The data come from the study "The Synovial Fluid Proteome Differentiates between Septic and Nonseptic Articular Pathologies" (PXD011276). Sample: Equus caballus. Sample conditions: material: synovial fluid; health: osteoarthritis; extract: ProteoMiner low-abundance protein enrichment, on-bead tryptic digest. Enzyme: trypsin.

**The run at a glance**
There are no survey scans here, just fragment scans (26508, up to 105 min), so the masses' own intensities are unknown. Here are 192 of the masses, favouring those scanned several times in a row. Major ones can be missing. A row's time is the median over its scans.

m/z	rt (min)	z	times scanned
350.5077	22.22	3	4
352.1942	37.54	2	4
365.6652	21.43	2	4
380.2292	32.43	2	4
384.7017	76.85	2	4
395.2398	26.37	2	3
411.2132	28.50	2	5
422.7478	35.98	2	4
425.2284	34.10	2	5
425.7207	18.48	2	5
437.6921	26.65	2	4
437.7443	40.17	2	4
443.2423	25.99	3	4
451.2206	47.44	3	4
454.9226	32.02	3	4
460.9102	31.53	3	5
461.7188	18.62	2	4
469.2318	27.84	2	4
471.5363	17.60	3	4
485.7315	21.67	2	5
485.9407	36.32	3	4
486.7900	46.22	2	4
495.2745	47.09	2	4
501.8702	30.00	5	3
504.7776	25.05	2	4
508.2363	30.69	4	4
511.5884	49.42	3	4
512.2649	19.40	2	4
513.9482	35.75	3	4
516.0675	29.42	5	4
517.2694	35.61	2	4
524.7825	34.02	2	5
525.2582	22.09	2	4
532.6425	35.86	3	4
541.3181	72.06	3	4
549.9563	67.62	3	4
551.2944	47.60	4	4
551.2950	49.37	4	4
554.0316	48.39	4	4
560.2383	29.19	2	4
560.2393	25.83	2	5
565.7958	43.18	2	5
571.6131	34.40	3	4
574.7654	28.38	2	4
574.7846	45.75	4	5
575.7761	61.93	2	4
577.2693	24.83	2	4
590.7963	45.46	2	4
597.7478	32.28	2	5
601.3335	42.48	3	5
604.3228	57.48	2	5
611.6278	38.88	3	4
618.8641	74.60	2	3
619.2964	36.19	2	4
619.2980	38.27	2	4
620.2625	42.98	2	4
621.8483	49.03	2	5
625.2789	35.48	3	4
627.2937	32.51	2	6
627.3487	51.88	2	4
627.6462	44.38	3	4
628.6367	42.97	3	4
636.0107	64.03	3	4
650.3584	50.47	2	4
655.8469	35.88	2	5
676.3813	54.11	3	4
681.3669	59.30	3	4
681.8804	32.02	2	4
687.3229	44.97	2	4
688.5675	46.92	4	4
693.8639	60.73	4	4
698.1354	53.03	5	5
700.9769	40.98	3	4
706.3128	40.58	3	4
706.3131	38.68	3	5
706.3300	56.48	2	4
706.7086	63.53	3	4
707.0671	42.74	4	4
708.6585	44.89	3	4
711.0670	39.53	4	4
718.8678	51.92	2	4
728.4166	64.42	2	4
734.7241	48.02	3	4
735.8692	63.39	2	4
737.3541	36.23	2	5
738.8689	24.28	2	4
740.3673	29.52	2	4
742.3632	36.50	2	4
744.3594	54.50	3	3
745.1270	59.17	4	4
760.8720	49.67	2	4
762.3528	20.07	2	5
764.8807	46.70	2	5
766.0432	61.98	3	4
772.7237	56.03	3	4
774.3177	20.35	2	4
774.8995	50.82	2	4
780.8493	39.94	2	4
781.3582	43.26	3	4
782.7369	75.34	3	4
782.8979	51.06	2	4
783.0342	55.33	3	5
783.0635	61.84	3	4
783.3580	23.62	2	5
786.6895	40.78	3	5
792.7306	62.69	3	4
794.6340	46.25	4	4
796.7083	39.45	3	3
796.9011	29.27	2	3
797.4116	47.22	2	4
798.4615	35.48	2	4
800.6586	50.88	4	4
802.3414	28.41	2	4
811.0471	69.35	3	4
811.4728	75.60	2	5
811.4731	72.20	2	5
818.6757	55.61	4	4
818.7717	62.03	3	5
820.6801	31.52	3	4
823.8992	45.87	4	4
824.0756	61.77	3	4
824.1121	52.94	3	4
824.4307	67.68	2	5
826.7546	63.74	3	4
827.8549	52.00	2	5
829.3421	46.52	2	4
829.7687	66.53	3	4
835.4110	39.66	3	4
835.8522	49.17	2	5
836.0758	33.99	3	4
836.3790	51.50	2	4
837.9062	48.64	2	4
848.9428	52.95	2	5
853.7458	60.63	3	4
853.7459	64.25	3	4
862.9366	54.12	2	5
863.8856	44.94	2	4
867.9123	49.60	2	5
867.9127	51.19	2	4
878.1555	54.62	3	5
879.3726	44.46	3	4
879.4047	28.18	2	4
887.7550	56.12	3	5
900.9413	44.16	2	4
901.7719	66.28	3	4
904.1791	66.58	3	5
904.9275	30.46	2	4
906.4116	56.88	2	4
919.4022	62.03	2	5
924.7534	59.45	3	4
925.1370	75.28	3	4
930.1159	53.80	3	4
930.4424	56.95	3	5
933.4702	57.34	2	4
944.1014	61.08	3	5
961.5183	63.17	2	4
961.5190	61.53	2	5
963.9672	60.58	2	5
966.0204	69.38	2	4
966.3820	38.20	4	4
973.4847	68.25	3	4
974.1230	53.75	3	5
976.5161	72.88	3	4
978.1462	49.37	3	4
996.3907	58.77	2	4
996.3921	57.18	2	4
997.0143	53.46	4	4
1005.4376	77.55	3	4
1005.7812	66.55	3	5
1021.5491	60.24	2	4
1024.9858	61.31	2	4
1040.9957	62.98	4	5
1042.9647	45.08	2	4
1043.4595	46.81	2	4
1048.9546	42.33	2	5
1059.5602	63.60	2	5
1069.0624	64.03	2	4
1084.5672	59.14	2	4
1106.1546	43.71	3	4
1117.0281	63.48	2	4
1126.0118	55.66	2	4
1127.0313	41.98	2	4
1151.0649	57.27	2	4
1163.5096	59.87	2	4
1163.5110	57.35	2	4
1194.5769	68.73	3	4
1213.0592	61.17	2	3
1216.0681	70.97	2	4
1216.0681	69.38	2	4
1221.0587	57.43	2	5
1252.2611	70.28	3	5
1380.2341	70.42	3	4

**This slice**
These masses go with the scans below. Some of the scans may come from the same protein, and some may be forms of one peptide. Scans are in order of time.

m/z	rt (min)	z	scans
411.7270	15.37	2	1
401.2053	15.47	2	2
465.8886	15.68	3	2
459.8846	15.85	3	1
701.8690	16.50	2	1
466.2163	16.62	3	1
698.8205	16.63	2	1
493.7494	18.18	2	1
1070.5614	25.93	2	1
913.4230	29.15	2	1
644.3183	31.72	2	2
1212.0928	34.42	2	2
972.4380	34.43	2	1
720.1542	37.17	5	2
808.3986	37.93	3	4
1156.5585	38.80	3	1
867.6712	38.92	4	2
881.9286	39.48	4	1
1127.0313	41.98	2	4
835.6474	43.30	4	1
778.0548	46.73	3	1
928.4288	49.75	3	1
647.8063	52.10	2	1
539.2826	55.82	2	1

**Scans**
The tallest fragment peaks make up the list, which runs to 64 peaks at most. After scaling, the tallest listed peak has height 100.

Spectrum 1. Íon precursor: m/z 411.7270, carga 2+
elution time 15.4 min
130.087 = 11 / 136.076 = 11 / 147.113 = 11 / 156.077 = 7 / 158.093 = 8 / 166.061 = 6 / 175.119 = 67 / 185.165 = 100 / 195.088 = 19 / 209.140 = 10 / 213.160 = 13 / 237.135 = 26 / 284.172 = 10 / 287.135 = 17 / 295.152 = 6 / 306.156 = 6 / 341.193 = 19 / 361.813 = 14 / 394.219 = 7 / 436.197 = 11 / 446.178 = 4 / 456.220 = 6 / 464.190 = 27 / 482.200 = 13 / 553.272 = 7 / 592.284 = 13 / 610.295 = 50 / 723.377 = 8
Assigned peaks: 147.113 [y1], 284.172 [y2], 341.193 [y3], 456.220 [y4], 553.272 [y5], 610.295 [y6], 723.377 [y7], 213.160 [b2], 130.087 [y1-NH3], 592.284 [y6-H2O], 185.165 [a2], 195.088 [int. GH]
First choice: VIGPDGHK
Match confidence: 99%
Protein: Fibrinogen alpha chain (FGA, A0A3Q2HTG2)

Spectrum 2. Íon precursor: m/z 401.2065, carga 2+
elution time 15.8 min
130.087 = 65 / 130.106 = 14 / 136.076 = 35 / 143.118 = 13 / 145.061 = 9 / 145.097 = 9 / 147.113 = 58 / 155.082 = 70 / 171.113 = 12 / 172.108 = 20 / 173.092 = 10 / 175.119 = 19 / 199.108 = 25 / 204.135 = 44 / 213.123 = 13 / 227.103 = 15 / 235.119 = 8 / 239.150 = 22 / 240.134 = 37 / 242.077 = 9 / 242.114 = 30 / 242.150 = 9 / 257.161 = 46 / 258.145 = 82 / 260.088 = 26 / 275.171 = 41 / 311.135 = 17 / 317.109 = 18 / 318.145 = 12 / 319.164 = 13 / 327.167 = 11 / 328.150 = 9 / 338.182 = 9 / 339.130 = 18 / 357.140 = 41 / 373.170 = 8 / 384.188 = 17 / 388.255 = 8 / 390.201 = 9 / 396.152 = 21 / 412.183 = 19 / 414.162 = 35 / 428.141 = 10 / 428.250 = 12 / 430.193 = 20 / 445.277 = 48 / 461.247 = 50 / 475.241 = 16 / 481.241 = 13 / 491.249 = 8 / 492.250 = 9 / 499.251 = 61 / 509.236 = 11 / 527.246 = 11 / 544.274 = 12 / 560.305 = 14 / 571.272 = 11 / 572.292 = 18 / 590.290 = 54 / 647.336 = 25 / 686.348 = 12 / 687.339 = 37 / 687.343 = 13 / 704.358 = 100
Assigned peaks: 147.113 [y1], 275.171 [y2], 388.255 [y3], 445.277 [y4], 560.305 [y5], 647.336 [y6], 704.358 [y7], 155.082 [b2], 242.114 [b3], 357.140 [b4], 414.162 [b5], 527.246 [b6], 130.087 [y1-NH3], 257.161 [y2-H2O], 258.145 [y2-NH3], 428.250 [y4-NH3], 686.348 [y7-H2O], 339.130 [b4-H2O], 396.152 [b5-H2O], 509.236 [b6-H2O], 499.251 [a6], 143.118 [int. GL-CO], 145.061 [int. GS], 171.113 [int. GL], 242.077 [int. GSD-H2O], 242.150 [int. LQ], 260.088 [int. GSD], 317.109 [int. GSDG], 373.170 [int. SDGL]
First choice: PGSDGLQK
Match confidence: 90%
Protein: Fibrinogen alpha chain (FGA, A0A3Q2HTG2)

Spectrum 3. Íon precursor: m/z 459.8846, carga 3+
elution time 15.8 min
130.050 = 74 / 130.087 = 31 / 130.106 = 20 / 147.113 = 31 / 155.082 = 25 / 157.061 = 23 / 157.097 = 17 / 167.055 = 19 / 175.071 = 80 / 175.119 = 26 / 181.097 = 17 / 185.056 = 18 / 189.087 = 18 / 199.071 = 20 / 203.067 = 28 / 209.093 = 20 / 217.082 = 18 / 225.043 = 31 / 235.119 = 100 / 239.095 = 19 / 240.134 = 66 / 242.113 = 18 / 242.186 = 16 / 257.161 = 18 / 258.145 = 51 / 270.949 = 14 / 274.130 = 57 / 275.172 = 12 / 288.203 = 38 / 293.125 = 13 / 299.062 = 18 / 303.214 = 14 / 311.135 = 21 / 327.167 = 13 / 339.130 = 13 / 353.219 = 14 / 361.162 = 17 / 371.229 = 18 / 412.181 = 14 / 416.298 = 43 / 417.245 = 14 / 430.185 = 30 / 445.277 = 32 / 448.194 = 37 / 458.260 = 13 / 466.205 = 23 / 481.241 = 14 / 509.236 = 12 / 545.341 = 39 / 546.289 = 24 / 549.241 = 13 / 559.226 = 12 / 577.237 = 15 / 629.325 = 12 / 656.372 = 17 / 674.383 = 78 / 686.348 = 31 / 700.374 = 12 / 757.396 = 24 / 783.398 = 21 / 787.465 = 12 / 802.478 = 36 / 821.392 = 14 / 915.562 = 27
Assigned peaks: 147.113 [y1], 275.172 [y2], 445.277 [y4], 235.119 [b2], 466.205 [b5], 577.237 [b6], 130.087 [y1-NH3], 257.161 [y2-H2O], 258.145 [y2-NH3], 371.229 [y3-NH3], 629.325 [y6-H2O], 686.348 [y7-H2O], 783.398 [y8-H2O], 274.130 [b3-H2O], 361.162 [b4-H2O], 448.194 [b5-H2O], 559.226 [b6-H2O], 549.241 [a6], 242.113 [int. PGS]
First choice: HPGSSE[Dehydrated]PGSDGLQK
Match confidence: 25%
Could also be: HPGS[Dehydrated]SEPGSDGLQK (confidence 15%); HPGSSEPGSD[Dehydrated]GLQK (confidence 15%); HPGSS[Dehydrated]EPGSDGLQK (confidence 15%)
Protein: Fibrinogen alpha chain (FGA, A0A3Q2HTG2), if the peptide is right

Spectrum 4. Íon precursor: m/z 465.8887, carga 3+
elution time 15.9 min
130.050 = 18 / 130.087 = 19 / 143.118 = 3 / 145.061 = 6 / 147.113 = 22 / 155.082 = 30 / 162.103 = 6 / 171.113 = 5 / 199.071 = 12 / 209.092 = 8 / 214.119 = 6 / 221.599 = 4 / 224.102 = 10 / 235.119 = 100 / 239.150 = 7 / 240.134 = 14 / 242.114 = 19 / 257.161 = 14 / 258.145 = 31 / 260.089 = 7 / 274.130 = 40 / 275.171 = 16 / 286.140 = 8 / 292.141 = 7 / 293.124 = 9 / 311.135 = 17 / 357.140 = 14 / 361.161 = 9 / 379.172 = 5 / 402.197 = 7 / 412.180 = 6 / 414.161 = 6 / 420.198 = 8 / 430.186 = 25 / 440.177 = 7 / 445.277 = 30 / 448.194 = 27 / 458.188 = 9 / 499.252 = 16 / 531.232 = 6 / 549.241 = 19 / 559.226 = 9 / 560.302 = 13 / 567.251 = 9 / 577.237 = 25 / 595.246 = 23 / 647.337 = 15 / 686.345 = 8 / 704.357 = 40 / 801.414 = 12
Relative to scan 2, this peptide measures about 594.25 Da heavier. Recurring here: that scan's y1, y2, y4, y5, y6 and y7.
Assigned peaks: 147.113 [y1], 275.171 [y2], 445.277 [y4], 560.302 [y5], 647.337 [y6], 704.357 [y7], 801.414 [y8], 420.198 [y13+++], 235.119 [b2], 292.141 [b3], 379.172 [b4], 595.246 [b6], 130.087 [y1-NH3], 257.161 [y2-H2O], 258.145 [y2-NH3], 686.345 [y7-H2O], 274.130 [b3-H2O], 361.161 [b4-H2O], 448.194 [b5-H2O], 577.237 [b6-H2O], 567.251 [a6], 143.118 [int. GL-CO], 145.061 [int. GS], 155.082 [int. PG], 171.113 [int. GL], 224.102 [int. PGS-H2O], 242.114 [int. PGS], 260.089 [int. GSD], 286.140 [int. DGL], 357.140 [int. PGSD], 414.161 [int. PGSDG], 458.188 [int. PGSSE]
First choice: HPGSSEPGSDGLQK
Match confidence: 99%
Protein: Fibrinogen alpha chain (FGA, A0A3Q2HTG2)

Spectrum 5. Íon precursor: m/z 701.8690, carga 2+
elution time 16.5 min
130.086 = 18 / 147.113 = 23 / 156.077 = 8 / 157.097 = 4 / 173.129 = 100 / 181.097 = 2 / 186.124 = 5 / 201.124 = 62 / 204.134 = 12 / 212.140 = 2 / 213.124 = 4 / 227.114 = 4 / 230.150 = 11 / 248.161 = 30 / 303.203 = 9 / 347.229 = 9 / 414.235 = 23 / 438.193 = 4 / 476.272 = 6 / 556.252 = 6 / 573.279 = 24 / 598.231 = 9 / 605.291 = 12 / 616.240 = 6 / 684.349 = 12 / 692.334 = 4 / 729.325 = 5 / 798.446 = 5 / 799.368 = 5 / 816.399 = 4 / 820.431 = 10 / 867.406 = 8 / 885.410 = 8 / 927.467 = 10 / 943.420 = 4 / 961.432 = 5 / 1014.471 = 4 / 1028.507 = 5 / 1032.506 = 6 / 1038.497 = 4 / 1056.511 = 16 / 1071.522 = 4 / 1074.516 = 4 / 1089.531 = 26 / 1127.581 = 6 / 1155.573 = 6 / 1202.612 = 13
Assigned peaks: 147.113 [y1], 248.161 [y2], 347.229 [y3], 476.272 [y4], 798.446 [y7], 1032.506 [y9], 1089.531 [y10], 1202.612 [y11], 201.124 [b2], 605.291 [b6], 799.368 [b8], 927.467 [b9], 1056.511 [b10], 1155.573 [b11], 130.086 [y1-NH3], 230.150 [y2-H2O], 1071.522 [y10-H2O], 1038.497 [b10-H2O], 173.129 [a2], 1028.507 [a10], 1127.581 [a11]
First choice: TVIGPDGHKEVTK + a sodium ion in place of a proton (+21.982 Da) (site open)
Match confidence: 90%
Protein: Fibrinogen alpha chain (FGA, A0A3Q2HTG2)

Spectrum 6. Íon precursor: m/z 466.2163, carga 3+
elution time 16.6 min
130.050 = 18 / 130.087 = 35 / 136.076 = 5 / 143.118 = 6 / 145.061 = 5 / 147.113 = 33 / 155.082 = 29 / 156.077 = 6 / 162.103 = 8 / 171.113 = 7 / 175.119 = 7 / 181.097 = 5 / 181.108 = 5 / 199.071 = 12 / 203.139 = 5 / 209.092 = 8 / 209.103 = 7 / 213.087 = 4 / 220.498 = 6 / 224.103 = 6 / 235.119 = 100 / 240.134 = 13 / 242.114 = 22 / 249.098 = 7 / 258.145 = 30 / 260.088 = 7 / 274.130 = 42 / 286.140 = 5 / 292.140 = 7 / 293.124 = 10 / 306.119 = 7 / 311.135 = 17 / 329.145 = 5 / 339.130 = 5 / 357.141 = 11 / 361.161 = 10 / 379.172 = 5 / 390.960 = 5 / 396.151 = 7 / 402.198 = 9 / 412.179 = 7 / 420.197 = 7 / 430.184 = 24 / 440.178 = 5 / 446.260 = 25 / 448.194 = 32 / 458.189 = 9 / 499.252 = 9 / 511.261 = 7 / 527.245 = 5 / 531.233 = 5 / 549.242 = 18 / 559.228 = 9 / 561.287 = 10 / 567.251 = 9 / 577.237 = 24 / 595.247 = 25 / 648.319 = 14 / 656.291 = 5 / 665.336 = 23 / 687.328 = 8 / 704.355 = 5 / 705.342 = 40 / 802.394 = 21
Relative to scan 4, this peptide measures about 0.98 Da heavier. Recurring here: that scan's b2, b3, b4, b6 and y1. Shifted by that mass: scan 4's y4 to 446.260, y5 to 561.287, y6 to 648.319, y7 to 705.342, y8 to 802.394.
Assigned peaks: 147.113 [y1], 446.260 [y4], 561.287 [y5], 648.319 [y6], 705.342 [y7], 802.394 [y8], 235.119 [b2], 292.140 [b3], 379.172 [b4], 595.247 [b6], 130.087 [y1-NH3], 258.145 [y2-H2O], 687.328 [y7-H2O], 274.130 [b3-H2O], 361.161 [b4-H2O], 448.194 [b5-H2O], 577.237 [b6-H2O], 567.251 [a6], 143.118 [int. GL-CO], 145.061 [int. GS], 155.082 [int. PG], 171.113 [int. GL], 224.103 [int. PGS-H2O], 242.114 [int. PGS], 260.088 [int. GSD], 286.140 [int. DGL], 329.145 [int. PGSS], 357.141 [int. PGSD], 458.189 [int. PGSSE], 527.245 [int. PGSDGL]
First choice: HPGSSEPGSDGLQ[Deamidated]K
Match confidence: 95%
Protein: Fibrinogen alpha chain (FGA, A0A3Q2HTG2)

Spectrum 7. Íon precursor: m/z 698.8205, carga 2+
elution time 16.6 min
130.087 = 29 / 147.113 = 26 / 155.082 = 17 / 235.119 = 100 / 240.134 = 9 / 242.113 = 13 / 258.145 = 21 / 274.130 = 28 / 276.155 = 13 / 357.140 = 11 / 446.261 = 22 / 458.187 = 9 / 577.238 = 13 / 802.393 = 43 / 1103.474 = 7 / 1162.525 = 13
The same neutral mass as scan 6, in a different charge state and at about the same time. The peaks in common include that scan's b2, y1, y4 and y8.
Assigned peaks: 147.113 [y1], 276.155 [y2], 446.261 [y4], 802.393 [y8], 1162.525 [y12], 235.119 [b2], 130.087 [y1-NH3], 258.145 [y2-H2O], 274.130 [b3-H2O], 577.238 [b6-H2O], 1103.474 [b12-H2O], 155.082 [int. PG], 242.113 [int. PGS], 357.140 [int. PGSD], 458.187 [int. PGSSE]
First choice: HPGSSEPGSDGLQ[Deamidated]K
Match confidence: 90%
Protein: Fibrinogen alpha chain (FGA, A0A3Q2HTG2)

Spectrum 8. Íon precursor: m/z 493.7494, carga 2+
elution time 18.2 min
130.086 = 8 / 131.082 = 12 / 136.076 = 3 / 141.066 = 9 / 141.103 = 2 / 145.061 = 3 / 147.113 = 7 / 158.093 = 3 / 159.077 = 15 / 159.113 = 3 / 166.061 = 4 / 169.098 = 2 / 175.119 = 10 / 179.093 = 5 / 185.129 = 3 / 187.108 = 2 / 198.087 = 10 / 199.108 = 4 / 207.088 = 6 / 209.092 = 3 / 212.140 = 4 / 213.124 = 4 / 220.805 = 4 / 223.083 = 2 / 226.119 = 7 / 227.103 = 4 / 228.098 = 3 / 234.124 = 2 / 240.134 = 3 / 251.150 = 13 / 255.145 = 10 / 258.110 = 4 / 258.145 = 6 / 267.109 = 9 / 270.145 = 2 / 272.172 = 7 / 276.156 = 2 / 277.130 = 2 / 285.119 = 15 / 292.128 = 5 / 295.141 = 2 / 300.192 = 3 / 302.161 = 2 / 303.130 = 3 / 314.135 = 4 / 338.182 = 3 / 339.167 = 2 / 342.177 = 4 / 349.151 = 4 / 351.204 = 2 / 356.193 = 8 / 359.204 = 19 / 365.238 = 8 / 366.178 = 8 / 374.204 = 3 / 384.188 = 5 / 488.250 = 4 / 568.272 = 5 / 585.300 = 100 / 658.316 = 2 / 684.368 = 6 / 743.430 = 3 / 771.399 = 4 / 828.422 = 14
Assigned peaks: 175.119 [y1], 272.172 [y2], 359.204 [y3], 488.250 [y4], 585.300 [y5], 684.368 [y6], 771.399 [y7], 828.422 [y8], 159.077 [b2], 303.130 [b4], 158.093 [y1-NH3], 255.145 [y2-NH3], 342.177 [y3-NH3], 568.272 [y5-NH3], 141.066 [b2-H2O], 198.087 [b3-H2O], 285.119 [b4-H2O], 384.188 [b5-H2O], 131.082 [a2], 145.061 [int. GS], 159.113 [int. SV-CO], 169.098 [int. SV-H2O], 187.108 [int. SV], 199.108 [int. PE-CO], 209.092 [int. PE-H2O], 227.103 [int. PE], 314.135 [int. PES]
First choice: GTGSVPESPR
Match confidence: 99%
Protein: Fibrinogen alpha chain (FGA, A0A3Q2HTG2)

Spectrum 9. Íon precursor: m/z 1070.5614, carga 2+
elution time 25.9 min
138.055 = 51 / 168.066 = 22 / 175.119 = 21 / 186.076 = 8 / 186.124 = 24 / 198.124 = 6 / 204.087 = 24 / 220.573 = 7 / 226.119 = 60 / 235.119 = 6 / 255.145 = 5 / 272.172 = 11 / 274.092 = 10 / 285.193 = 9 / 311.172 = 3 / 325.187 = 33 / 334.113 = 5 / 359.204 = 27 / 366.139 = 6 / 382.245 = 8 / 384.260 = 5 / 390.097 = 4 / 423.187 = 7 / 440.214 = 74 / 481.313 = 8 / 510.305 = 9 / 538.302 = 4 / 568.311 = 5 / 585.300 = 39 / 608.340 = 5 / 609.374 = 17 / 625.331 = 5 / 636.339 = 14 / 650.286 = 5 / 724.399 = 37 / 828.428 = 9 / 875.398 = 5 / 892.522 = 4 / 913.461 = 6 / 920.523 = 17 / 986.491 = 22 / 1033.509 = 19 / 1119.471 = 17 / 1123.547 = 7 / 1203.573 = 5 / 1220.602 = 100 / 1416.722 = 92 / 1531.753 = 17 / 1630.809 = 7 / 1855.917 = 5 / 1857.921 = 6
Compared with scan 8, this peptide measures about 1153.62 Da heavier. Shared peaks include scan 8's y1, y2, y3, y5 and y8.
Assigned peaks: 175.119 [y1], 272.172 [y2], 359.204 [y3], 585.300 [y5], 828.428 [y8], 986.491 [y10], 1123.547 [y11], 1220.602 [y12], 1416.722 [y14], 1531.753 [y15], 1630.809 [y16], 1855.917 [y18], 285.193 [b3], 382.245 [b4], 510.305 [b5], 609.374 [b6], 724.399 [b7], 920.523 [b9], 255.145 [y2-NH3], 1203.573 [y12-NH3], 892.522 [a9], 186.124 [int. GK], 198.124 [int. PQ-CO], 226.119 [int. PQ], 235.119 [int. PH], 325.187 [int. PQV], 440.214 [int. PQVD], 636.339 [int. PQVDPV]
First choice: VGKPQVDPVPHGTGSVPESPR
Match confidence: 99%
Protein: Fibrinogen alpha chain (FGA, A0A3Q2HTG2)

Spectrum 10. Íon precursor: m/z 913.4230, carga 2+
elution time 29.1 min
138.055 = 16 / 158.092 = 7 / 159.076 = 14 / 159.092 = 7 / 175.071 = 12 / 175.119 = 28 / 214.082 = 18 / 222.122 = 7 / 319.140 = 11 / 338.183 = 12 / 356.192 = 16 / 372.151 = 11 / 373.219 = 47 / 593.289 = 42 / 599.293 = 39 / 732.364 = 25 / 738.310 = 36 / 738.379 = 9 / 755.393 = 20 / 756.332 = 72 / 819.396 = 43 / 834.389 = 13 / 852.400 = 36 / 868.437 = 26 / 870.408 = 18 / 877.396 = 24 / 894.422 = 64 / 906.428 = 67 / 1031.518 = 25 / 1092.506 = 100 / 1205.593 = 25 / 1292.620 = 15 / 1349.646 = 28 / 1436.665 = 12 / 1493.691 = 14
Assigned peaks: 175.119 [y1], 373.219 [y3], 732.364 [y7], 819.396 [y8], 906.428 [y9], 1092.506 [y10], 1205.593 [y11], 1292.620 [y12], 1349.646 [y13], 1436.665 [y14], 1493.691 [y15], 175.071 [b2], 158.092 [y1-NH3], 356.192 [y3-NH3], 214.082 [b3-H2O], 372.151 [b5-H2O], 159.076 [int. GT], 159.092 [W immonium]
First choice: SSGTGSGSIWSSGSSQPTR
Match confidence: 99%
Protein: Fibrinogen alpha chain (FGA, A0A3Q2HTG2)

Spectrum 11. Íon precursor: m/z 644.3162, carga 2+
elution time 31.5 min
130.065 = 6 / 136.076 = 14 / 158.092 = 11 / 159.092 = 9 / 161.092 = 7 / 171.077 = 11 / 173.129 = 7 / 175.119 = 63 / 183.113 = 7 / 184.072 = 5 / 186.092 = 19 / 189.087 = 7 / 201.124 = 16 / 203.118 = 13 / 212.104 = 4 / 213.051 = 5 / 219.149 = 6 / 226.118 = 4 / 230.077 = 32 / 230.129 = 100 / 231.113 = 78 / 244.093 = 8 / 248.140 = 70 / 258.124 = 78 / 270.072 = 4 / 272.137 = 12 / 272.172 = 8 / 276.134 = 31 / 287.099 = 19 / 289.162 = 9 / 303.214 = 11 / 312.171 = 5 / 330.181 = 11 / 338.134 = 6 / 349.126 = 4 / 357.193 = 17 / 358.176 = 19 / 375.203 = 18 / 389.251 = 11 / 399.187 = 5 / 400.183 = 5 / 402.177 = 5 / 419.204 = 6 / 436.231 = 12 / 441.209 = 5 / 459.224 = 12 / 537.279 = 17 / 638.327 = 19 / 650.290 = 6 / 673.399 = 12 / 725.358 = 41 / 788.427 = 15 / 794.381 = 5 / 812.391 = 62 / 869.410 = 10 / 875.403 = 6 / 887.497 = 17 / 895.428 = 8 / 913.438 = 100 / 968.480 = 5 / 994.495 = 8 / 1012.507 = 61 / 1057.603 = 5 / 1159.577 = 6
Assigned peaks: 175.119 [y1], 289.162 [y2], 436.231 [y3], 537.279 [y4], 638.327 [y5], 725.358 [y6], 812.391 [y7], 913.438 [y8], 1012.507 [y9], 1159.577 [y10], 276.134 [b2], 375.203 [b3], 158.092 [y1-NH3], 272.137 [y2-NH3], 419.204 [y3-NH3], 794.381 [y7-H2O], 895.428 [y8-H2O], 994.495 [y9-H2O], 258.124 [b2-H2O], 357.193 [b3-H2O], 358.176 [b3-NH3], 459.224 [b4-NH3], 248.140 [a2], 161.092 [int. TS-CO], 171.077 [int. TS-H2O], 173.129 [int. VT-CO], 183.113 [int. VT-H2O], 189.087 [int. TS], 201.124 [int. VT]
First choice: QFVTSSTTFNR
Match confidence: 90%
Protein: Fibrinogen alpha chain (FGA, A0A3Q2HTG2)

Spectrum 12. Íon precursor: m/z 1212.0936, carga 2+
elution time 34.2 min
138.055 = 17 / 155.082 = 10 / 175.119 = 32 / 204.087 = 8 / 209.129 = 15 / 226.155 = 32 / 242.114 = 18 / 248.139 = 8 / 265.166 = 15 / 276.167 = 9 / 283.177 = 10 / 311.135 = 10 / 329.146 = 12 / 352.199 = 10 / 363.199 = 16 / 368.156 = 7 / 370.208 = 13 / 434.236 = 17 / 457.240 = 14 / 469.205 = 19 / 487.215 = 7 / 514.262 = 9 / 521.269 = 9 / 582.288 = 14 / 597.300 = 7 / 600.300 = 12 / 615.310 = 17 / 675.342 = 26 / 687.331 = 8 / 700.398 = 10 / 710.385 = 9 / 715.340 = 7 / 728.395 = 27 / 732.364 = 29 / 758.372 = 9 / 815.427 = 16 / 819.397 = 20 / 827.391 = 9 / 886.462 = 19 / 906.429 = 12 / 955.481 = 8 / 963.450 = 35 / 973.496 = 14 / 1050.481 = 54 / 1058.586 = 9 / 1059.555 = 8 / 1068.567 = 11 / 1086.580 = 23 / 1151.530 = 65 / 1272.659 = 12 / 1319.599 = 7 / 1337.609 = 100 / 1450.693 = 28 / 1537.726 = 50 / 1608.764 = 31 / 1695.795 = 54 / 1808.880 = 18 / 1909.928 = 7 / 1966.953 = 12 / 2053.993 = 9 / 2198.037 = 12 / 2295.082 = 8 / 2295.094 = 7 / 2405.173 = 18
Assigned peaks: 175.119 [y1], 276.167 [y2], 363.199 [y3], 434.236 [y4], 521.269 [y5], 675.342 [y7], 732.364 [y8], 819.397 [y9], 906.429 [y10], 963.450 [y11], 1050.481 [y12], 1151.530 [y13], 1337.609 [y14], 1450.693 [y15], 1537.726 [y16], 1608.764 [y17], 1695.795 [y18], 1808.880 [y19], 1909.928 [y20], 1966.953 [y21], 2053.993 [y22], 2198.037 [y24], 2295.082 [y25], 226.155 [b2], 283.177 [b3], 370.208 [b4], 457.240 [b5], 514.262 [b6], 615.310 [b7], 728.395 [b8], 815.427 [b9], 886.462 [b10], 973.496 [b11], 1086.580 [b12], 1272.659 [b13], 715.340 [y8-NH3], 1319.599 [y14-H2O], 209.129 [b2-NH3], 265.166 [b3-H2O], 352.199 [b4-H2O], 597.300 [b7-H2O], 710.385 [b8-H2O], 1068.567 [b12-H2O], 700.398 [a8], 1058.586 [a12], 155.082 [int. PG], 242.114 [int. PGS], 329.146 [int. PGSS], 487.215 [int. PGSSGT]
First choice: KPGSSGTLSASIWTSGSSGPGSASTR
Match confidence: 99%
Protein: Fibrinogen alpha chain (FGA, A0A3Q2HTG2)

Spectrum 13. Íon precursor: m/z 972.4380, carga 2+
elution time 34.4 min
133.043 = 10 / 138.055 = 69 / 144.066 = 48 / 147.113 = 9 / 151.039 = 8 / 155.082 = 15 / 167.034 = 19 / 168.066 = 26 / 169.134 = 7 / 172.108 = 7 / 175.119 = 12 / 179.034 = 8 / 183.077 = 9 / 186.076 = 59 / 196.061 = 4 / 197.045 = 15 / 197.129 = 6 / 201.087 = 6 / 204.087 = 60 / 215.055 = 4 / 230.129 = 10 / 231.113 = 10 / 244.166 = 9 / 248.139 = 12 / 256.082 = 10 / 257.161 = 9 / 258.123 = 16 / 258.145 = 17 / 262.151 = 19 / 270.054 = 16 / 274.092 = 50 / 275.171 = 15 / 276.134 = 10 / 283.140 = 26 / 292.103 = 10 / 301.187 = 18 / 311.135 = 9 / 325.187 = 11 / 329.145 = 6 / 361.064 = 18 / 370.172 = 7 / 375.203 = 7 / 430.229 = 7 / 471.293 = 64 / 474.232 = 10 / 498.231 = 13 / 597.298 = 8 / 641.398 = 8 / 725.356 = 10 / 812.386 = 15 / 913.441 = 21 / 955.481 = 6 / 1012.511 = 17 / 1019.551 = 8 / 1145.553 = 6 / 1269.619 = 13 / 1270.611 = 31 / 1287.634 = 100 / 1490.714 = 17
Assigned peaks: 175.119 [y1], 725.356 [y6], 812.386 [y7], 913.441 [y8], 1012.511 [y9], 276.134 [b2], 375.203 [b3], 258.123 [b2-H2O], 248.139 [a2], 138.055 [oxonium HexNAc fragment], 144.066 [oxonium HexNAc fragment], 168.066 [oxonium HexNAc-2H2O], 186.076 [oxonium HexNAc-H2O], 204.087 [oxonium HexNAc], 274.092 [oxonium NeuAc-H2O], 292.103 [oxonium NeuAc], 1287.634 [Y0], 1490.714 [Y1]
First choice: QFVTSSTTFNR with O-linked sugar of composition HexNAc1Hex1NeuAc1 (+656.228 Da); the site is not settled
Match confidence: 90%
Protein: Fibrinogen alpha chain (FGA, A0A3Q2HTG2)

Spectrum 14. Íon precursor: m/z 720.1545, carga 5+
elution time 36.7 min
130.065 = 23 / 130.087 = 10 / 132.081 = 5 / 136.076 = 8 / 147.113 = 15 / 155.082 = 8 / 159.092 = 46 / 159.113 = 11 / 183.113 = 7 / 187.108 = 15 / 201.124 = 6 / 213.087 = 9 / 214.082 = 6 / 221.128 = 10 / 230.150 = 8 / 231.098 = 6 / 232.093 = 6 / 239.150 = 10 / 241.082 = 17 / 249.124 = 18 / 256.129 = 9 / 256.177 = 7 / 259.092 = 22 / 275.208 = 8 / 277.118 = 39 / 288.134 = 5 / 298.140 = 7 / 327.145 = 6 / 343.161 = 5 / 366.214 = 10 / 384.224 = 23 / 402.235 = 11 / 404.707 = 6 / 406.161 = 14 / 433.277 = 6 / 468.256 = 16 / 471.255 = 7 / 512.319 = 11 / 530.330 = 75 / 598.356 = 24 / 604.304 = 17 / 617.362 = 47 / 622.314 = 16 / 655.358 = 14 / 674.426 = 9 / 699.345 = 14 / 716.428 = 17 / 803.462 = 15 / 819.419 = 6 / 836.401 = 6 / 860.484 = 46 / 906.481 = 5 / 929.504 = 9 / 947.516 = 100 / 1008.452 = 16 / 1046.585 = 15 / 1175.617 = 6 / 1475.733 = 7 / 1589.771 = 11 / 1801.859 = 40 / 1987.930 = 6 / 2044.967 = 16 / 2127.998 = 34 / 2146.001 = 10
Assigned peaks: 147.113 [y1], 275.208 [y2], 433.277 [y4], 530.330 [y5], 617.362 [y6], 716.428 [y7], 803.462 [y8], 402.235 [y8++], 860.484 [y9], 947.516 [y10], 1046.585 [y11], 1175.617 [y12], 256.177 [b2], 468.256 [b4], 699.345 [b7], 836.401 [b8], 1008.452 [b10], 1475.733 [b14], 1589.771 [b15], 1801.859 [b17], 1987.930 [b18], 2044.967 [b19], 2146.001 [b20], 130.087 [y1-NH3], 512.319 [y5-H2O], 929.504 [y10-H2O], 239.150 [b2-NH3], 2127.998 [b20-H2O], 155.082 [int. PG], 159.113 [int. VS-CO], 187.108 [int. VS], 213.087 [int. PD], 214.082 [int. SSG-H2O], 221.128 [int. TF-CO], 230.150 [int. TK], 231.098 [int. EE-CO], 232.093 [int. SSG], 241.082 [int. EE-H2O], 249.124 [int. TF], 256.129 [int. PGT], 259.092 [int. EE], 277.118 [int. FE], 343.161 [int. SPGT], 384.224 [int. PGTK], 406.161 [int. FEE], 159.092 [W immonium]
First choice: VRPDSSGHGN[Deamidated]TRPINPDWGTFEEVSGSVSPGTKK
Match confidence: 95%
Protein: Fibrinogen alpha chain (FGA, A0A3Q2HTG2)

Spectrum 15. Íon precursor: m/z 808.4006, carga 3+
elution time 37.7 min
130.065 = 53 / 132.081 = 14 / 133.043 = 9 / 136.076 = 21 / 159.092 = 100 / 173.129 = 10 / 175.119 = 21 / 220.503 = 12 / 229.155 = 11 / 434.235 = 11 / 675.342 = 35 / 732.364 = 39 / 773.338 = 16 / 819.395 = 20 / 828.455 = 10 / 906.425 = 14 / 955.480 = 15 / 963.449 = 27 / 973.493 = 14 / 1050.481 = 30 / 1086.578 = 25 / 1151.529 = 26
The same neutral mass as scan 12, in a different charge state, but 3 min later. The peaks in common include that scan's y4, y7, y8, y9, y10, y11, y12 and y13.
Assigned peaks: 175.119 [y1], 434.235 [y4], 675.342 [y7], 732.364 [y8], 819.395 [y9], 906.425 [y10], 963.449 [y11], 1050.481 [y12], 1151.529 [y13], 973.493 [b11], 1086.578 [b12], 159.092 [W immonium]
First choice: KPGSSGTLSASIWTSGSSGPGSASTR
Match confidence: 90%
Protein: Fibrinogen alpha chain (FGA, A0A3Q2HTG2)

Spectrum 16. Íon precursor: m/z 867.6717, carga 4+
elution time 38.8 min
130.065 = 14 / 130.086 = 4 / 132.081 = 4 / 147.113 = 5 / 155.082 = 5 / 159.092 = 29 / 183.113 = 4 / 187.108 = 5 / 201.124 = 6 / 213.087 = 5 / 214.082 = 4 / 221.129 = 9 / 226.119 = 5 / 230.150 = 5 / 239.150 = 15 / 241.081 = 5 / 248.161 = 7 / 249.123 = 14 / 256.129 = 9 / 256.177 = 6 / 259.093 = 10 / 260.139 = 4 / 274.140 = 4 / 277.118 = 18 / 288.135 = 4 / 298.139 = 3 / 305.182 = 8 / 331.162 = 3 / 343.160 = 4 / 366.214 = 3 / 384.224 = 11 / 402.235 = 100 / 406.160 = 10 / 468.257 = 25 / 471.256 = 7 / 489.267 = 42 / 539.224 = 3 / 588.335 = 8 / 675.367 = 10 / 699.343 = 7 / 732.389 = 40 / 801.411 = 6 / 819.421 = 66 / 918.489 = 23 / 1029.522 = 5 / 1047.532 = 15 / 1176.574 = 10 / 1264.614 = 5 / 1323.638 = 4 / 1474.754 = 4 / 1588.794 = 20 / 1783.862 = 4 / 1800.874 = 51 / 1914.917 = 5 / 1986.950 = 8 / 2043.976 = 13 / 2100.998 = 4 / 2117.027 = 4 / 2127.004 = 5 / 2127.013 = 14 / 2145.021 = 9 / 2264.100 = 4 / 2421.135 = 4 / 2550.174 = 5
Compared with scan 14, this peptide measures about 129.08 Da lighter. Recurring here: that scan's b2, b4, b7 and y1.
Assigned peaks: 147.113 [y1], 248.161 [y2], 305.182 [y3], 402.235 [y4], 489.267 [y5], 588.335 [y6], 675.367 [y7], 732.389 [y8], 819.421 [y9], 918.489 [y10], 1047.532 [y11], 1176.574 [y12], 1323.638 [y13], 256.177 [b2], 468.257 [b4], 699.343 [b7], 1264.614 [b12], 1474.754 [b14], 1588.794 [b15], 1800.874 [b17], 1986.950 [b18], 2043.976 [b19], 2145.021 [b20], 2421.135 [b22], 2550.174 [b23], 130.086 [y1-NH3], 230.150 [y2-H2O], 384.224 [y4-H2O], 471.256 [y5-H2O], 801.411 [y9-H2O], 1029.522 [y11-H2O], 239.150 [b2-NH3], 226.119 [b4-NH3++], 1783.862 [b17-NH3], 2127.013 [b20-H2O], 2117.027 [a20], 155.082 [int. PG], 187.108 [int. VS], 213.087 [int. PD], 221.129 [int. TF-CO], 241.081 [int. EE-H2O], 249.123 [int. TF], 256.129 [int. PGT], 259.093 [int. EE], 274.140 [int. SVS], 277.118 [int. FE], 331.162 [int. VSGS], 343.160 [int. SPGT], 406.160 [int. FEE], 159.092 [W immonium]
First choice: VRPDSSGHGNTRPINPDWGTFEEVSGSVSPGTK
Match confidence: 99%
Protein: Fibrinogen alpha chain (FGA, A0A3Q2HTG2)

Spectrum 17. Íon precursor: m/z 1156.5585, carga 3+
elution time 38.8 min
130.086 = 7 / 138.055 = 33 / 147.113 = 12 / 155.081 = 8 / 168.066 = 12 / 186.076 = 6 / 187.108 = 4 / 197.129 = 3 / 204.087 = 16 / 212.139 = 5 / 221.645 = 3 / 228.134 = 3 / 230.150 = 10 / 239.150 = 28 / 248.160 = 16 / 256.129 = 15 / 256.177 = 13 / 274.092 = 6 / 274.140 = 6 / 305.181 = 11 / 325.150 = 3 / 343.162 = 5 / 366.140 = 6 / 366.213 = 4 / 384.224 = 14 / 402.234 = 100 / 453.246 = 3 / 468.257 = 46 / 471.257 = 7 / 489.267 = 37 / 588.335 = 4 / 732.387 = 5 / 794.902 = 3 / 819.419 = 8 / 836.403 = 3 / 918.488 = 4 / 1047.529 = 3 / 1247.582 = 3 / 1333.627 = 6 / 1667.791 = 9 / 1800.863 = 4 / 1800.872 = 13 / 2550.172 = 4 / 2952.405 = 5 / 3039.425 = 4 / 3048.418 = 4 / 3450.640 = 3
The same neutral mass as scan 16, in a different charge state and at about the same time. Recurring here: that scan's y3, y4, y5, y6, y8, y9, y10 and y11.
Assigned peaks: 147.113 [y1], 248.160 [y2], 305.181 [y3], 402.234 [y4], 489.267 [y5], 588.335 [y6], 732.387 [y8], 819.419 [y9], 918.488 [y10], 1047.529 [y11], 1667.791 [y16], 256.177 [b2], 468.257 [b4], 836.403 [b8], 794.902 [b15++], 1800.872 [b17], 2550.172 [b23], 130.086 [y1-NH3], 230.150 [y2-H2O], 384.224 [y4-H2O], 471.257 [y5-H2O], 239.150 [b2-NH3], 1247.582 [b12-NH3], 3048.418 [b29-H2O], 155.081 [int. PG], 187.108 [int. VS], 228.134 [int. IN], 256.129 [int. PGT], 274.140 [int. SVS], 343.162 [int. SPGT]
First choice: VRPDSSGHGNTRPINPDWGTFEEVSGSVSPGTK
Match confidence: 90%
Protein: Fibrinogen alpha chain (FGA, A0A3Q2HTG2)

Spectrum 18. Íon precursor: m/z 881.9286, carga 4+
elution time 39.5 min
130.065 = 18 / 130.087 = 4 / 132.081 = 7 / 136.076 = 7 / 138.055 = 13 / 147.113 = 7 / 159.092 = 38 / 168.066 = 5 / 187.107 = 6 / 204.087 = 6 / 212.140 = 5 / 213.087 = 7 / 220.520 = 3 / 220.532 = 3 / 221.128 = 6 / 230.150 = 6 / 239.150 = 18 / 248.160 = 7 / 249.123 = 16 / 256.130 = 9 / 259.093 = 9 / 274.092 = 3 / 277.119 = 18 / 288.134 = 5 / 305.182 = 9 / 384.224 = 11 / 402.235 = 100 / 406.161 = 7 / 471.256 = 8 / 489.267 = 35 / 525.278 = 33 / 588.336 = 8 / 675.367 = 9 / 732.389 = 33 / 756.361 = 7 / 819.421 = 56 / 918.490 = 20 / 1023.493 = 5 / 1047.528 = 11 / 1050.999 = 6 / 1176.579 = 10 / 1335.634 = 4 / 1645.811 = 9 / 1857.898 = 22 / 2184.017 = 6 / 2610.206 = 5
Against scan 16, the neutral mass is about 57.03 Da heavier. Recurring here: that scan's y5, y6, y7, y8, y9, y10, y11 and y12. Moved by the same mass: scan 16's b4 to 525.278, b7 to 756.361, b15 to 1645.811, b17 to 1857.898.
Assigned peaks: 147.113 [y1], 248.160 [y2], 305.182 [y3], 402.235 [y4], 489.267 [y5], 588.336 [y6], 675.367 [y7], 732.389 [y8], 819.421 [y9], 918.490 [y10], 1047.528 [y11], 1176.579 [y12], 525.278 [b4], 756.361 [b7], 1645.811 [b15], 1857.898 [b17], 1050.999 [b19++], 130.087 [y1-NH3], 230.150 [y2-H2O], 384.224 [y4-H2O], 471.256 [y5-H2O], 2184.017 [b20-H2O], 187.107 [int. VS], 213.087 [int. PD], 221.128 [int. TF-CO], 249.123 [int. TF], 256.130 [int. PGT], 259.093 [int. EE], 277.119 [int. FE], 406.161 [int. FEE], 159.092 [W immonium]
First choice: [Carbamidomethyl]-VRPDSSGHGNTRPINPDWGTFEEVSGSVSPGTK
Match confidence: 70%
Protein: Fibrinogen alpha chain (FGA, A0A3Q2HTG2), if the peptide is right

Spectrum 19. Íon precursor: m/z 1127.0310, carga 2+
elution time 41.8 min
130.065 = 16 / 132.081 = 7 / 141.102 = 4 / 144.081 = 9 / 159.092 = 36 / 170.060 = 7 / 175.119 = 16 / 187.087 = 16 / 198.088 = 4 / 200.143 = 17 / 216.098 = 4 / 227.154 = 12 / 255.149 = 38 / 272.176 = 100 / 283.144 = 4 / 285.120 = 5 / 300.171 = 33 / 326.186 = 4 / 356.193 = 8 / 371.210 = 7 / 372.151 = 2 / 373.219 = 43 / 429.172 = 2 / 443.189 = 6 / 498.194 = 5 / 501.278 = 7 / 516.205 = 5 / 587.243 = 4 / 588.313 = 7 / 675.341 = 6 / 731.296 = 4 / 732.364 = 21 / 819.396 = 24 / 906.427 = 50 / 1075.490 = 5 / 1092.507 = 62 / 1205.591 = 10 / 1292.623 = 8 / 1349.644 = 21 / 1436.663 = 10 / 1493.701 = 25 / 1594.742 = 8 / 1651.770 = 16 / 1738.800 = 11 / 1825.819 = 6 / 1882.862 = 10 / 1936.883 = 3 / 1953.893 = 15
Against scan 10, this peptide measures about 427.22 Da heavier. Shared peaks include that scan's y7, y8, y9, y10, y11, y12, y13 and y15.
Assigned peaks: 175.119 [y1], 373.219 [y3], 501.278 [y4], 588.313 [y5], 675.341 [y6], 732.364 [y7], 819.396 [y8], 906.427 [y9], 1092.507 [y10], 1205.591 [y11], 1292.623 [y12], 1349.644 [y13], 1493.701 [y15], 1594.742 [y16], 1651.770 [y17], 1738.800 [y18], 1825.819 [y19], 1882.862 [y20], 1953.893 [y21], 300.171 [b2], 371.210 [b3], 356.193 [y3-NH3], 1075.490 [y10-NH3], 272.176 [a2], 198.088 [int. SQ-H2O], 216.098 [int. SQ], 159.092 [W immonium]
First choice: WIAGSSGTGSGSIWSSGSSQPTR
Match confidence: 99%
Protein: Fibrinogen alpha chain (FGA, A0A3Q2HTG2)

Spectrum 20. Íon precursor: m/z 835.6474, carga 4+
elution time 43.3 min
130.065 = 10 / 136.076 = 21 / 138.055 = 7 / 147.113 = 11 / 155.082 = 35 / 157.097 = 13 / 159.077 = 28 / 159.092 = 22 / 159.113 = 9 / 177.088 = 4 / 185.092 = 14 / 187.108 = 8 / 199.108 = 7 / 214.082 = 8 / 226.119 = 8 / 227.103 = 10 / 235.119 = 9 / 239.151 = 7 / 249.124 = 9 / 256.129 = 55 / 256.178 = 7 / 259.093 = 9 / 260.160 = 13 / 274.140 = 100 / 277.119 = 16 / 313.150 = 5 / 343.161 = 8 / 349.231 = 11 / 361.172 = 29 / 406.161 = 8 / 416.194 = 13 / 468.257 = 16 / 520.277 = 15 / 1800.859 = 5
Against scan 17, the neutral mass is about 128.09 Da lighter. The peaks in common include scan 17's b2, b4 and b17. Shifted by that mass: scan 17's y3 to 177.088 (y2 here), y4 to 274.140 (y3 here), y5 to 361.172 (y4 here).
Assigned peaks: 177.088 [y2], 274.140 [y3], 361.172 [y4], 256.178 [b2], 468.257 [b4], 1800.859 [b17], 159.077 [y2-H2O], 256.129 [y3-H2O], 343.161 [y4-H2O], 239.151 [b2-NH3], 226.119 [b4-NH3++], 313.150 [b6-NH3++], 155.082 [int. PG], 157.097 [int. SP-CO], 159.113 [int. VS-CO], 185.092 [int. SP], 187.108 [int. VS], 249.124 [int. TF], 259.093 [int. EE], 277.119 [int. FE], 406.161 [int. FEE], 159.092 [W immonium]
First choice: VRPDSSGHGNTRPINPDWGTFEEVSGSVSPGT
Match confidence: 60%
Protein: Fibrinogen alpha chain (FGA, A0A3Q2HTG2), if the peptide is right

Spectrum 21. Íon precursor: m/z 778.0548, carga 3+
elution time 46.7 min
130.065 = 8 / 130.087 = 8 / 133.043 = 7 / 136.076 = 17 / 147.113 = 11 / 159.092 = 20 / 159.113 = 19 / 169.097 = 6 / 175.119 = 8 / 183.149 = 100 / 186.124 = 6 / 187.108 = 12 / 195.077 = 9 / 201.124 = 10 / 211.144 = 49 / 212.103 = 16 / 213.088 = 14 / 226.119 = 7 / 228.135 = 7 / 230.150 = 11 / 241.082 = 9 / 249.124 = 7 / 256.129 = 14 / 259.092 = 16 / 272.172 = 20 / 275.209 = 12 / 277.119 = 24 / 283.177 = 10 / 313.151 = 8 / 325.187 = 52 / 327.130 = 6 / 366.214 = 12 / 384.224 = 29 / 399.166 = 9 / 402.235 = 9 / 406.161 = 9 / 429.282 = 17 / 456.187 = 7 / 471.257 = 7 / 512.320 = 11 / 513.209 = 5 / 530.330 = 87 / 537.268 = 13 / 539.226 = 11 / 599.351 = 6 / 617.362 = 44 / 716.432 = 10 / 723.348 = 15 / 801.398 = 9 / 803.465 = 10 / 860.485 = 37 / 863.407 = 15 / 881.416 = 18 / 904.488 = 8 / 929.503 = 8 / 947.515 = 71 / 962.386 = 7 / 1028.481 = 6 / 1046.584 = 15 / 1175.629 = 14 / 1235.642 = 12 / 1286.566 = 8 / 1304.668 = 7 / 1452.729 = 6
Compared with scan 14, the neutral mass is about 1264.59 Da lighter. Recurring here: that scan's y6, y7, y8, y8++, y9, y10, y11 and y12. Moved by the same mass: scan 14's b14 to 211.144 (b2 here), b15 to 325.187 (b3 here), b17 to 537.268 (b5 here), b18 to 723.348 (b6 here), b20 to 881.416 (b8 here).
Assigned peaks: 147.113 [y1], 275.209 [y2], 530.330 [y5], 617.362 [y6], 716.432 [y7], 803.465 [y8], 402.235 [y8++], 860.485 [y9], 947.515 [y10], 1046.584 [y11], 1175.629 [y12], 1304.668 [y13], 211.144 [b2], 325.187 [b3], 537.268 [b5], 723.348 [b6], 881.416 [b8], 1028.481 [b9], 1286.566 [b11], 130.087 [y1-NH3], 512.320 [y5-H2O], 599.351 [y6-H2O], 929.503 [y10-H2O], 863.407 [b8-H2O], 183.149 [a2], 159.113 [int. VS-CO], 169.097 [int. VS-H2O], 187.108 [int. VS], 212.103 [int. NP], 213.088 [int. PD], 228.135 [int. IN], 230.150 [int. TK], 241.082 [int. EE-H2O], 249.124 [int. TF], 256.129 [int. PGT], 259.092 [int. EE], 277.119 [int. FE], 327.130 [int. NPD], 384.224 [int. PGTK], 399.166 [int. PDW], 406.161 [int. FEE], 456.187 [int. PDWG], 513.209 [int. NPDW], 159.092 [W immonium]
First choice: PINPDWGTFEEVSGSVSPGTKK
Match confidence: 99%
Protein: Fibrinogen alpha chain (FGA, A0A3Q2HTG2)

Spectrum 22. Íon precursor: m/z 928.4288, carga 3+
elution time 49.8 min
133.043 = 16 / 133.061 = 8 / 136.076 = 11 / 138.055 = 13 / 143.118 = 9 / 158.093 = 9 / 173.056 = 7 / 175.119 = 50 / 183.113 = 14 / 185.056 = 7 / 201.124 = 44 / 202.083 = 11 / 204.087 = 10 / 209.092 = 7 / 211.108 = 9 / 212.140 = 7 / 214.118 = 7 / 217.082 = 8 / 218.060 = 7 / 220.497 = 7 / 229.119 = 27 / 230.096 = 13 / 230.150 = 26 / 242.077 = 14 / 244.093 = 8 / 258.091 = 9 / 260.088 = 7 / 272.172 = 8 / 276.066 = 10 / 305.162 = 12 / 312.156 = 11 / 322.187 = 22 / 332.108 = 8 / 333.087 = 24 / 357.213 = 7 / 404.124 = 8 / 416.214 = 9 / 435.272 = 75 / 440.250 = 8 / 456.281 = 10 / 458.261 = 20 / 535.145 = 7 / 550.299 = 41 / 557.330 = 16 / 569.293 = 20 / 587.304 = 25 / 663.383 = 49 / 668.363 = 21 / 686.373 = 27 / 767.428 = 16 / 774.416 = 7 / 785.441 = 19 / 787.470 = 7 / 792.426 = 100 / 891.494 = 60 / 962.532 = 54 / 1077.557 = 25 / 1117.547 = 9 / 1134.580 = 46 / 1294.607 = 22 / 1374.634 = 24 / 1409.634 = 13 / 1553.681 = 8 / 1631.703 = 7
Assigned peaks: 175.119 [y1], 322.187 [y2], 435.272 [y3], 550.299 [y4], 663.383 [y5], 792.426 [y6], 891.494 [y7], 962.532 [y8], 1077.557 [y9], 1134.580 [y10], 1294.607 [y11], 1409.634 [y12], 1553.681 [y14], 229.119 [b2], 458.261 [b4], 587.304 [b5], 686.373 [b6], 785.441 [b7], 1374.634 [b13], 158.093 [y1-NH3], 305.162 [y2-NH3], 774.416 [y6-H2O], 1117.547 [y10-NH3], 211.108 [b2-H2O], 312.156 [b3-H2O], 440.250 [b4-H2O], 569.293 [b5-H2O], 668.363 [b6-H2O], 767.428 [b7-H2O], 201.124 [a2], 173.056 [int. DG], 202.083 [int. NS], 212.140 [int. TK-H2O], 214.118 [int. VN], 217.082 [int. SE], 218.060 [int. C[Carbamidomethyl]G], 230.150 [int. TK], 242.077 [int. DGS-H2O], 244.093 [int. GDA], 260.088 [int. DGS], 276.066 [int. DC[Carbamidomethyl]], 332.108 [int. SED], 333.087 [int. DC[Carbamidomethyl]G], 357.213 [int. KEV], 404.124 [int. C[Carbamidomethyl]GDA], 456.281 [int. KEVV], 133.043 [C(cam) immonium]
First choice: EVTKEVVNSEDGSDC[Carbamidomethyl]GDAVELDLFR
Match confidence: 99%
Protein: Fibrinogen alpha chain (FGA, A0A3Q2HTG2)

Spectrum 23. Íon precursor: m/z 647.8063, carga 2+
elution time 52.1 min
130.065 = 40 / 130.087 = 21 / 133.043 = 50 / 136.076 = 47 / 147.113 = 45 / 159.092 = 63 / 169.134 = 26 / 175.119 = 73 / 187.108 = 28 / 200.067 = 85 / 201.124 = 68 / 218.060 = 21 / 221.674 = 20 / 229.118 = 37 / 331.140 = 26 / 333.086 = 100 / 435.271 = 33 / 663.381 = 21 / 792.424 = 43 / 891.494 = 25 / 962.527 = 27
Compared with scan 22, this peptide measures about 1488.67 Da lighter. The peaks in common include scan 22's y1, y3, y5, y6, y7 and y8.
Assigned peaks: 175.119 [y1], 435.271 [y3], 663.381 [y5], 792.424 [y6], 891.494 [y7], 962.527 [y8], 218.060 [b2], 333.086 [b3], 133.043 [a1], 201.124 [int. VE-CO], 229.118 [int. VE]
First choice: C[Carbamidomethyl]GDAVELDLFR
Match confidence: 99%
Protein: Fibrinogen alpha chain (FGA, A0A3Q2HTG2)

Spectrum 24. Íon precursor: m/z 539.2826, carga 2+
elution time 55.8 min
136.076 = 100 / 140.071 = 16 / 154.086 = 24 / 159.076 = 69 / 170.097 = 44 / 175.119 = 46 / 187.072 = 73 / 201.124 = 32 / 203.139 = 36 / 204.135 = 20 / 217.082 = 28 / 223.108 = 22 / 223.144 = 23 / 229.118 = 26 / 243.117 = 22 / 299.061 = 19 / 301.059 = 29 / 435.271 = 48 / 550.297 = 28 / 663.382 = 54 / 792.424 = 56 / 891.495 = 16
Relative to scan 23, the neutral mass is about 217.05 Da lighter. The peaks in common include scan 23's y1, y3, y5, y6 and y7.
Assigned peaks: 175.119 [y1], 435.271 [y3], 550.297 [y4], 663.382 [y5], 792.424 [y6], 891.495 [y7], 187.072 [b2], 159.076 [a2], 201.124 [int. VE-CO], 229.118 [int. VE]
First choice: DAVELDLFR
Match confidence: 99%
Protein: Fibrinogen alpha chain (FGA, A0A3Q2HTG2)

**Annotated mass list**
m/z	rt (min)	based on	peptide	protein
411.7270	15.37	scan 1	VIGPDGHK	FGA
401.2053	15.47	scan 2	PGSDGLQK	FGA
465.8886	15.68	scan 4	HPGSSEPGSDGLQK	FGA
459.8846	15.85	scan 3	HPGSSE[Dehydrated]PGSDGLQK (only a guess)	FGA, if the peptide is right
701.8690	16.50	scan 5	TVIGPDGHKEVTK plus a sodium ion in place of a proton (+21.982 Da), site not determined	FGA
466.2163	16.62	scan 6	HPGSSEPGSDGLQ[Deamidated]K	FGA
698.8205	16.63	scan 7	HPGSSEPGSDGLQ[Deamidated]K	FGA
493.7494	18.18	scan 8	GTGSVPESPR	FGA
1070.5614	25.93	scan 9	VGKPQVDPVPHGTGSVPESPR	FGA
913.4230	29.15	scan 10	SSGTGSGSIWSSGSSQPTR	FGA
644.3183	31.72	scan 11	QFVTSSTTFNR	FGA
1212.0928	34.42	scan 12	KPGSSGTLSASIWTSGSSGPGSASTR	FGA
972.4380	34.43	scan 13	QFVTSSTTFNR with O-linked sugar of composition HexNAc1Hex1NeuAc1 (+656.228 Da); the site is not settled	FGA
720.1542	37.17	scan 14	VRPDSSGHGN[Deamidated]TRPINPDWGTFEEVSGSVSPGTKK	FGA
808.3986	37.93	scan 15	KPGSSGTLSASIWTSGSSGPGSASTR	FGA
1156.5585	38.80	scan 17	VRPDSSGHGNTRPINPDWGTFEEVSGSVSPGTK	FGA
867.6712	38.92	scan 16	VRPDSSGHGNTRPINPDWGTFEEVSGSVSPGTK	FGA
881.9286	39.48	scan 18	[Carbamidomethyl]-VRPDSSGHGNTRPINPDWGTFEEVSGSVSPGTK (uncertain)	FGA, if the peptide is right
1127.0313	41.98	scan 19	WIAGSSGTGSGSIWSSGSSQPTR	FGA
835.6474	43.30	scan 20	VRPDSSGHGNTRPINPDWGTFEEVSGSVSPGT (uncertain)	FGA, if the peptide is right
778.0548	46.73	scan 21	PINPDWGTFEEVSGSVSPGTKK	FGA
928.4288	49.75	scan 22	EVTKEVVNSEDGSDC[Carbamidomethyl]GDAVELDLFR	FGA
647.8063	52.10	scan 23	C[Carbamidomethyl]GDAVELDLFR	FGA
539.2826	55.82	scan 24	DAVELDLFR	FGA

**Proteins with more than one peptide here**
- Scans 1, 2, 4, 5, 6, 7, 8, 9, 10, 11, 12, 13, 14, 15, 16, 17, 19, 21, 22, 23 and 24: 16 peptides of Fibrinogen alpha chain (FGA, A0A3Q2HTG2). These scans cover residues 264-284, 386-411, 451-464, 476-532, 574-607 and 669-679 of its 733 residues. Scans 3, 18 and 20 may belong here too.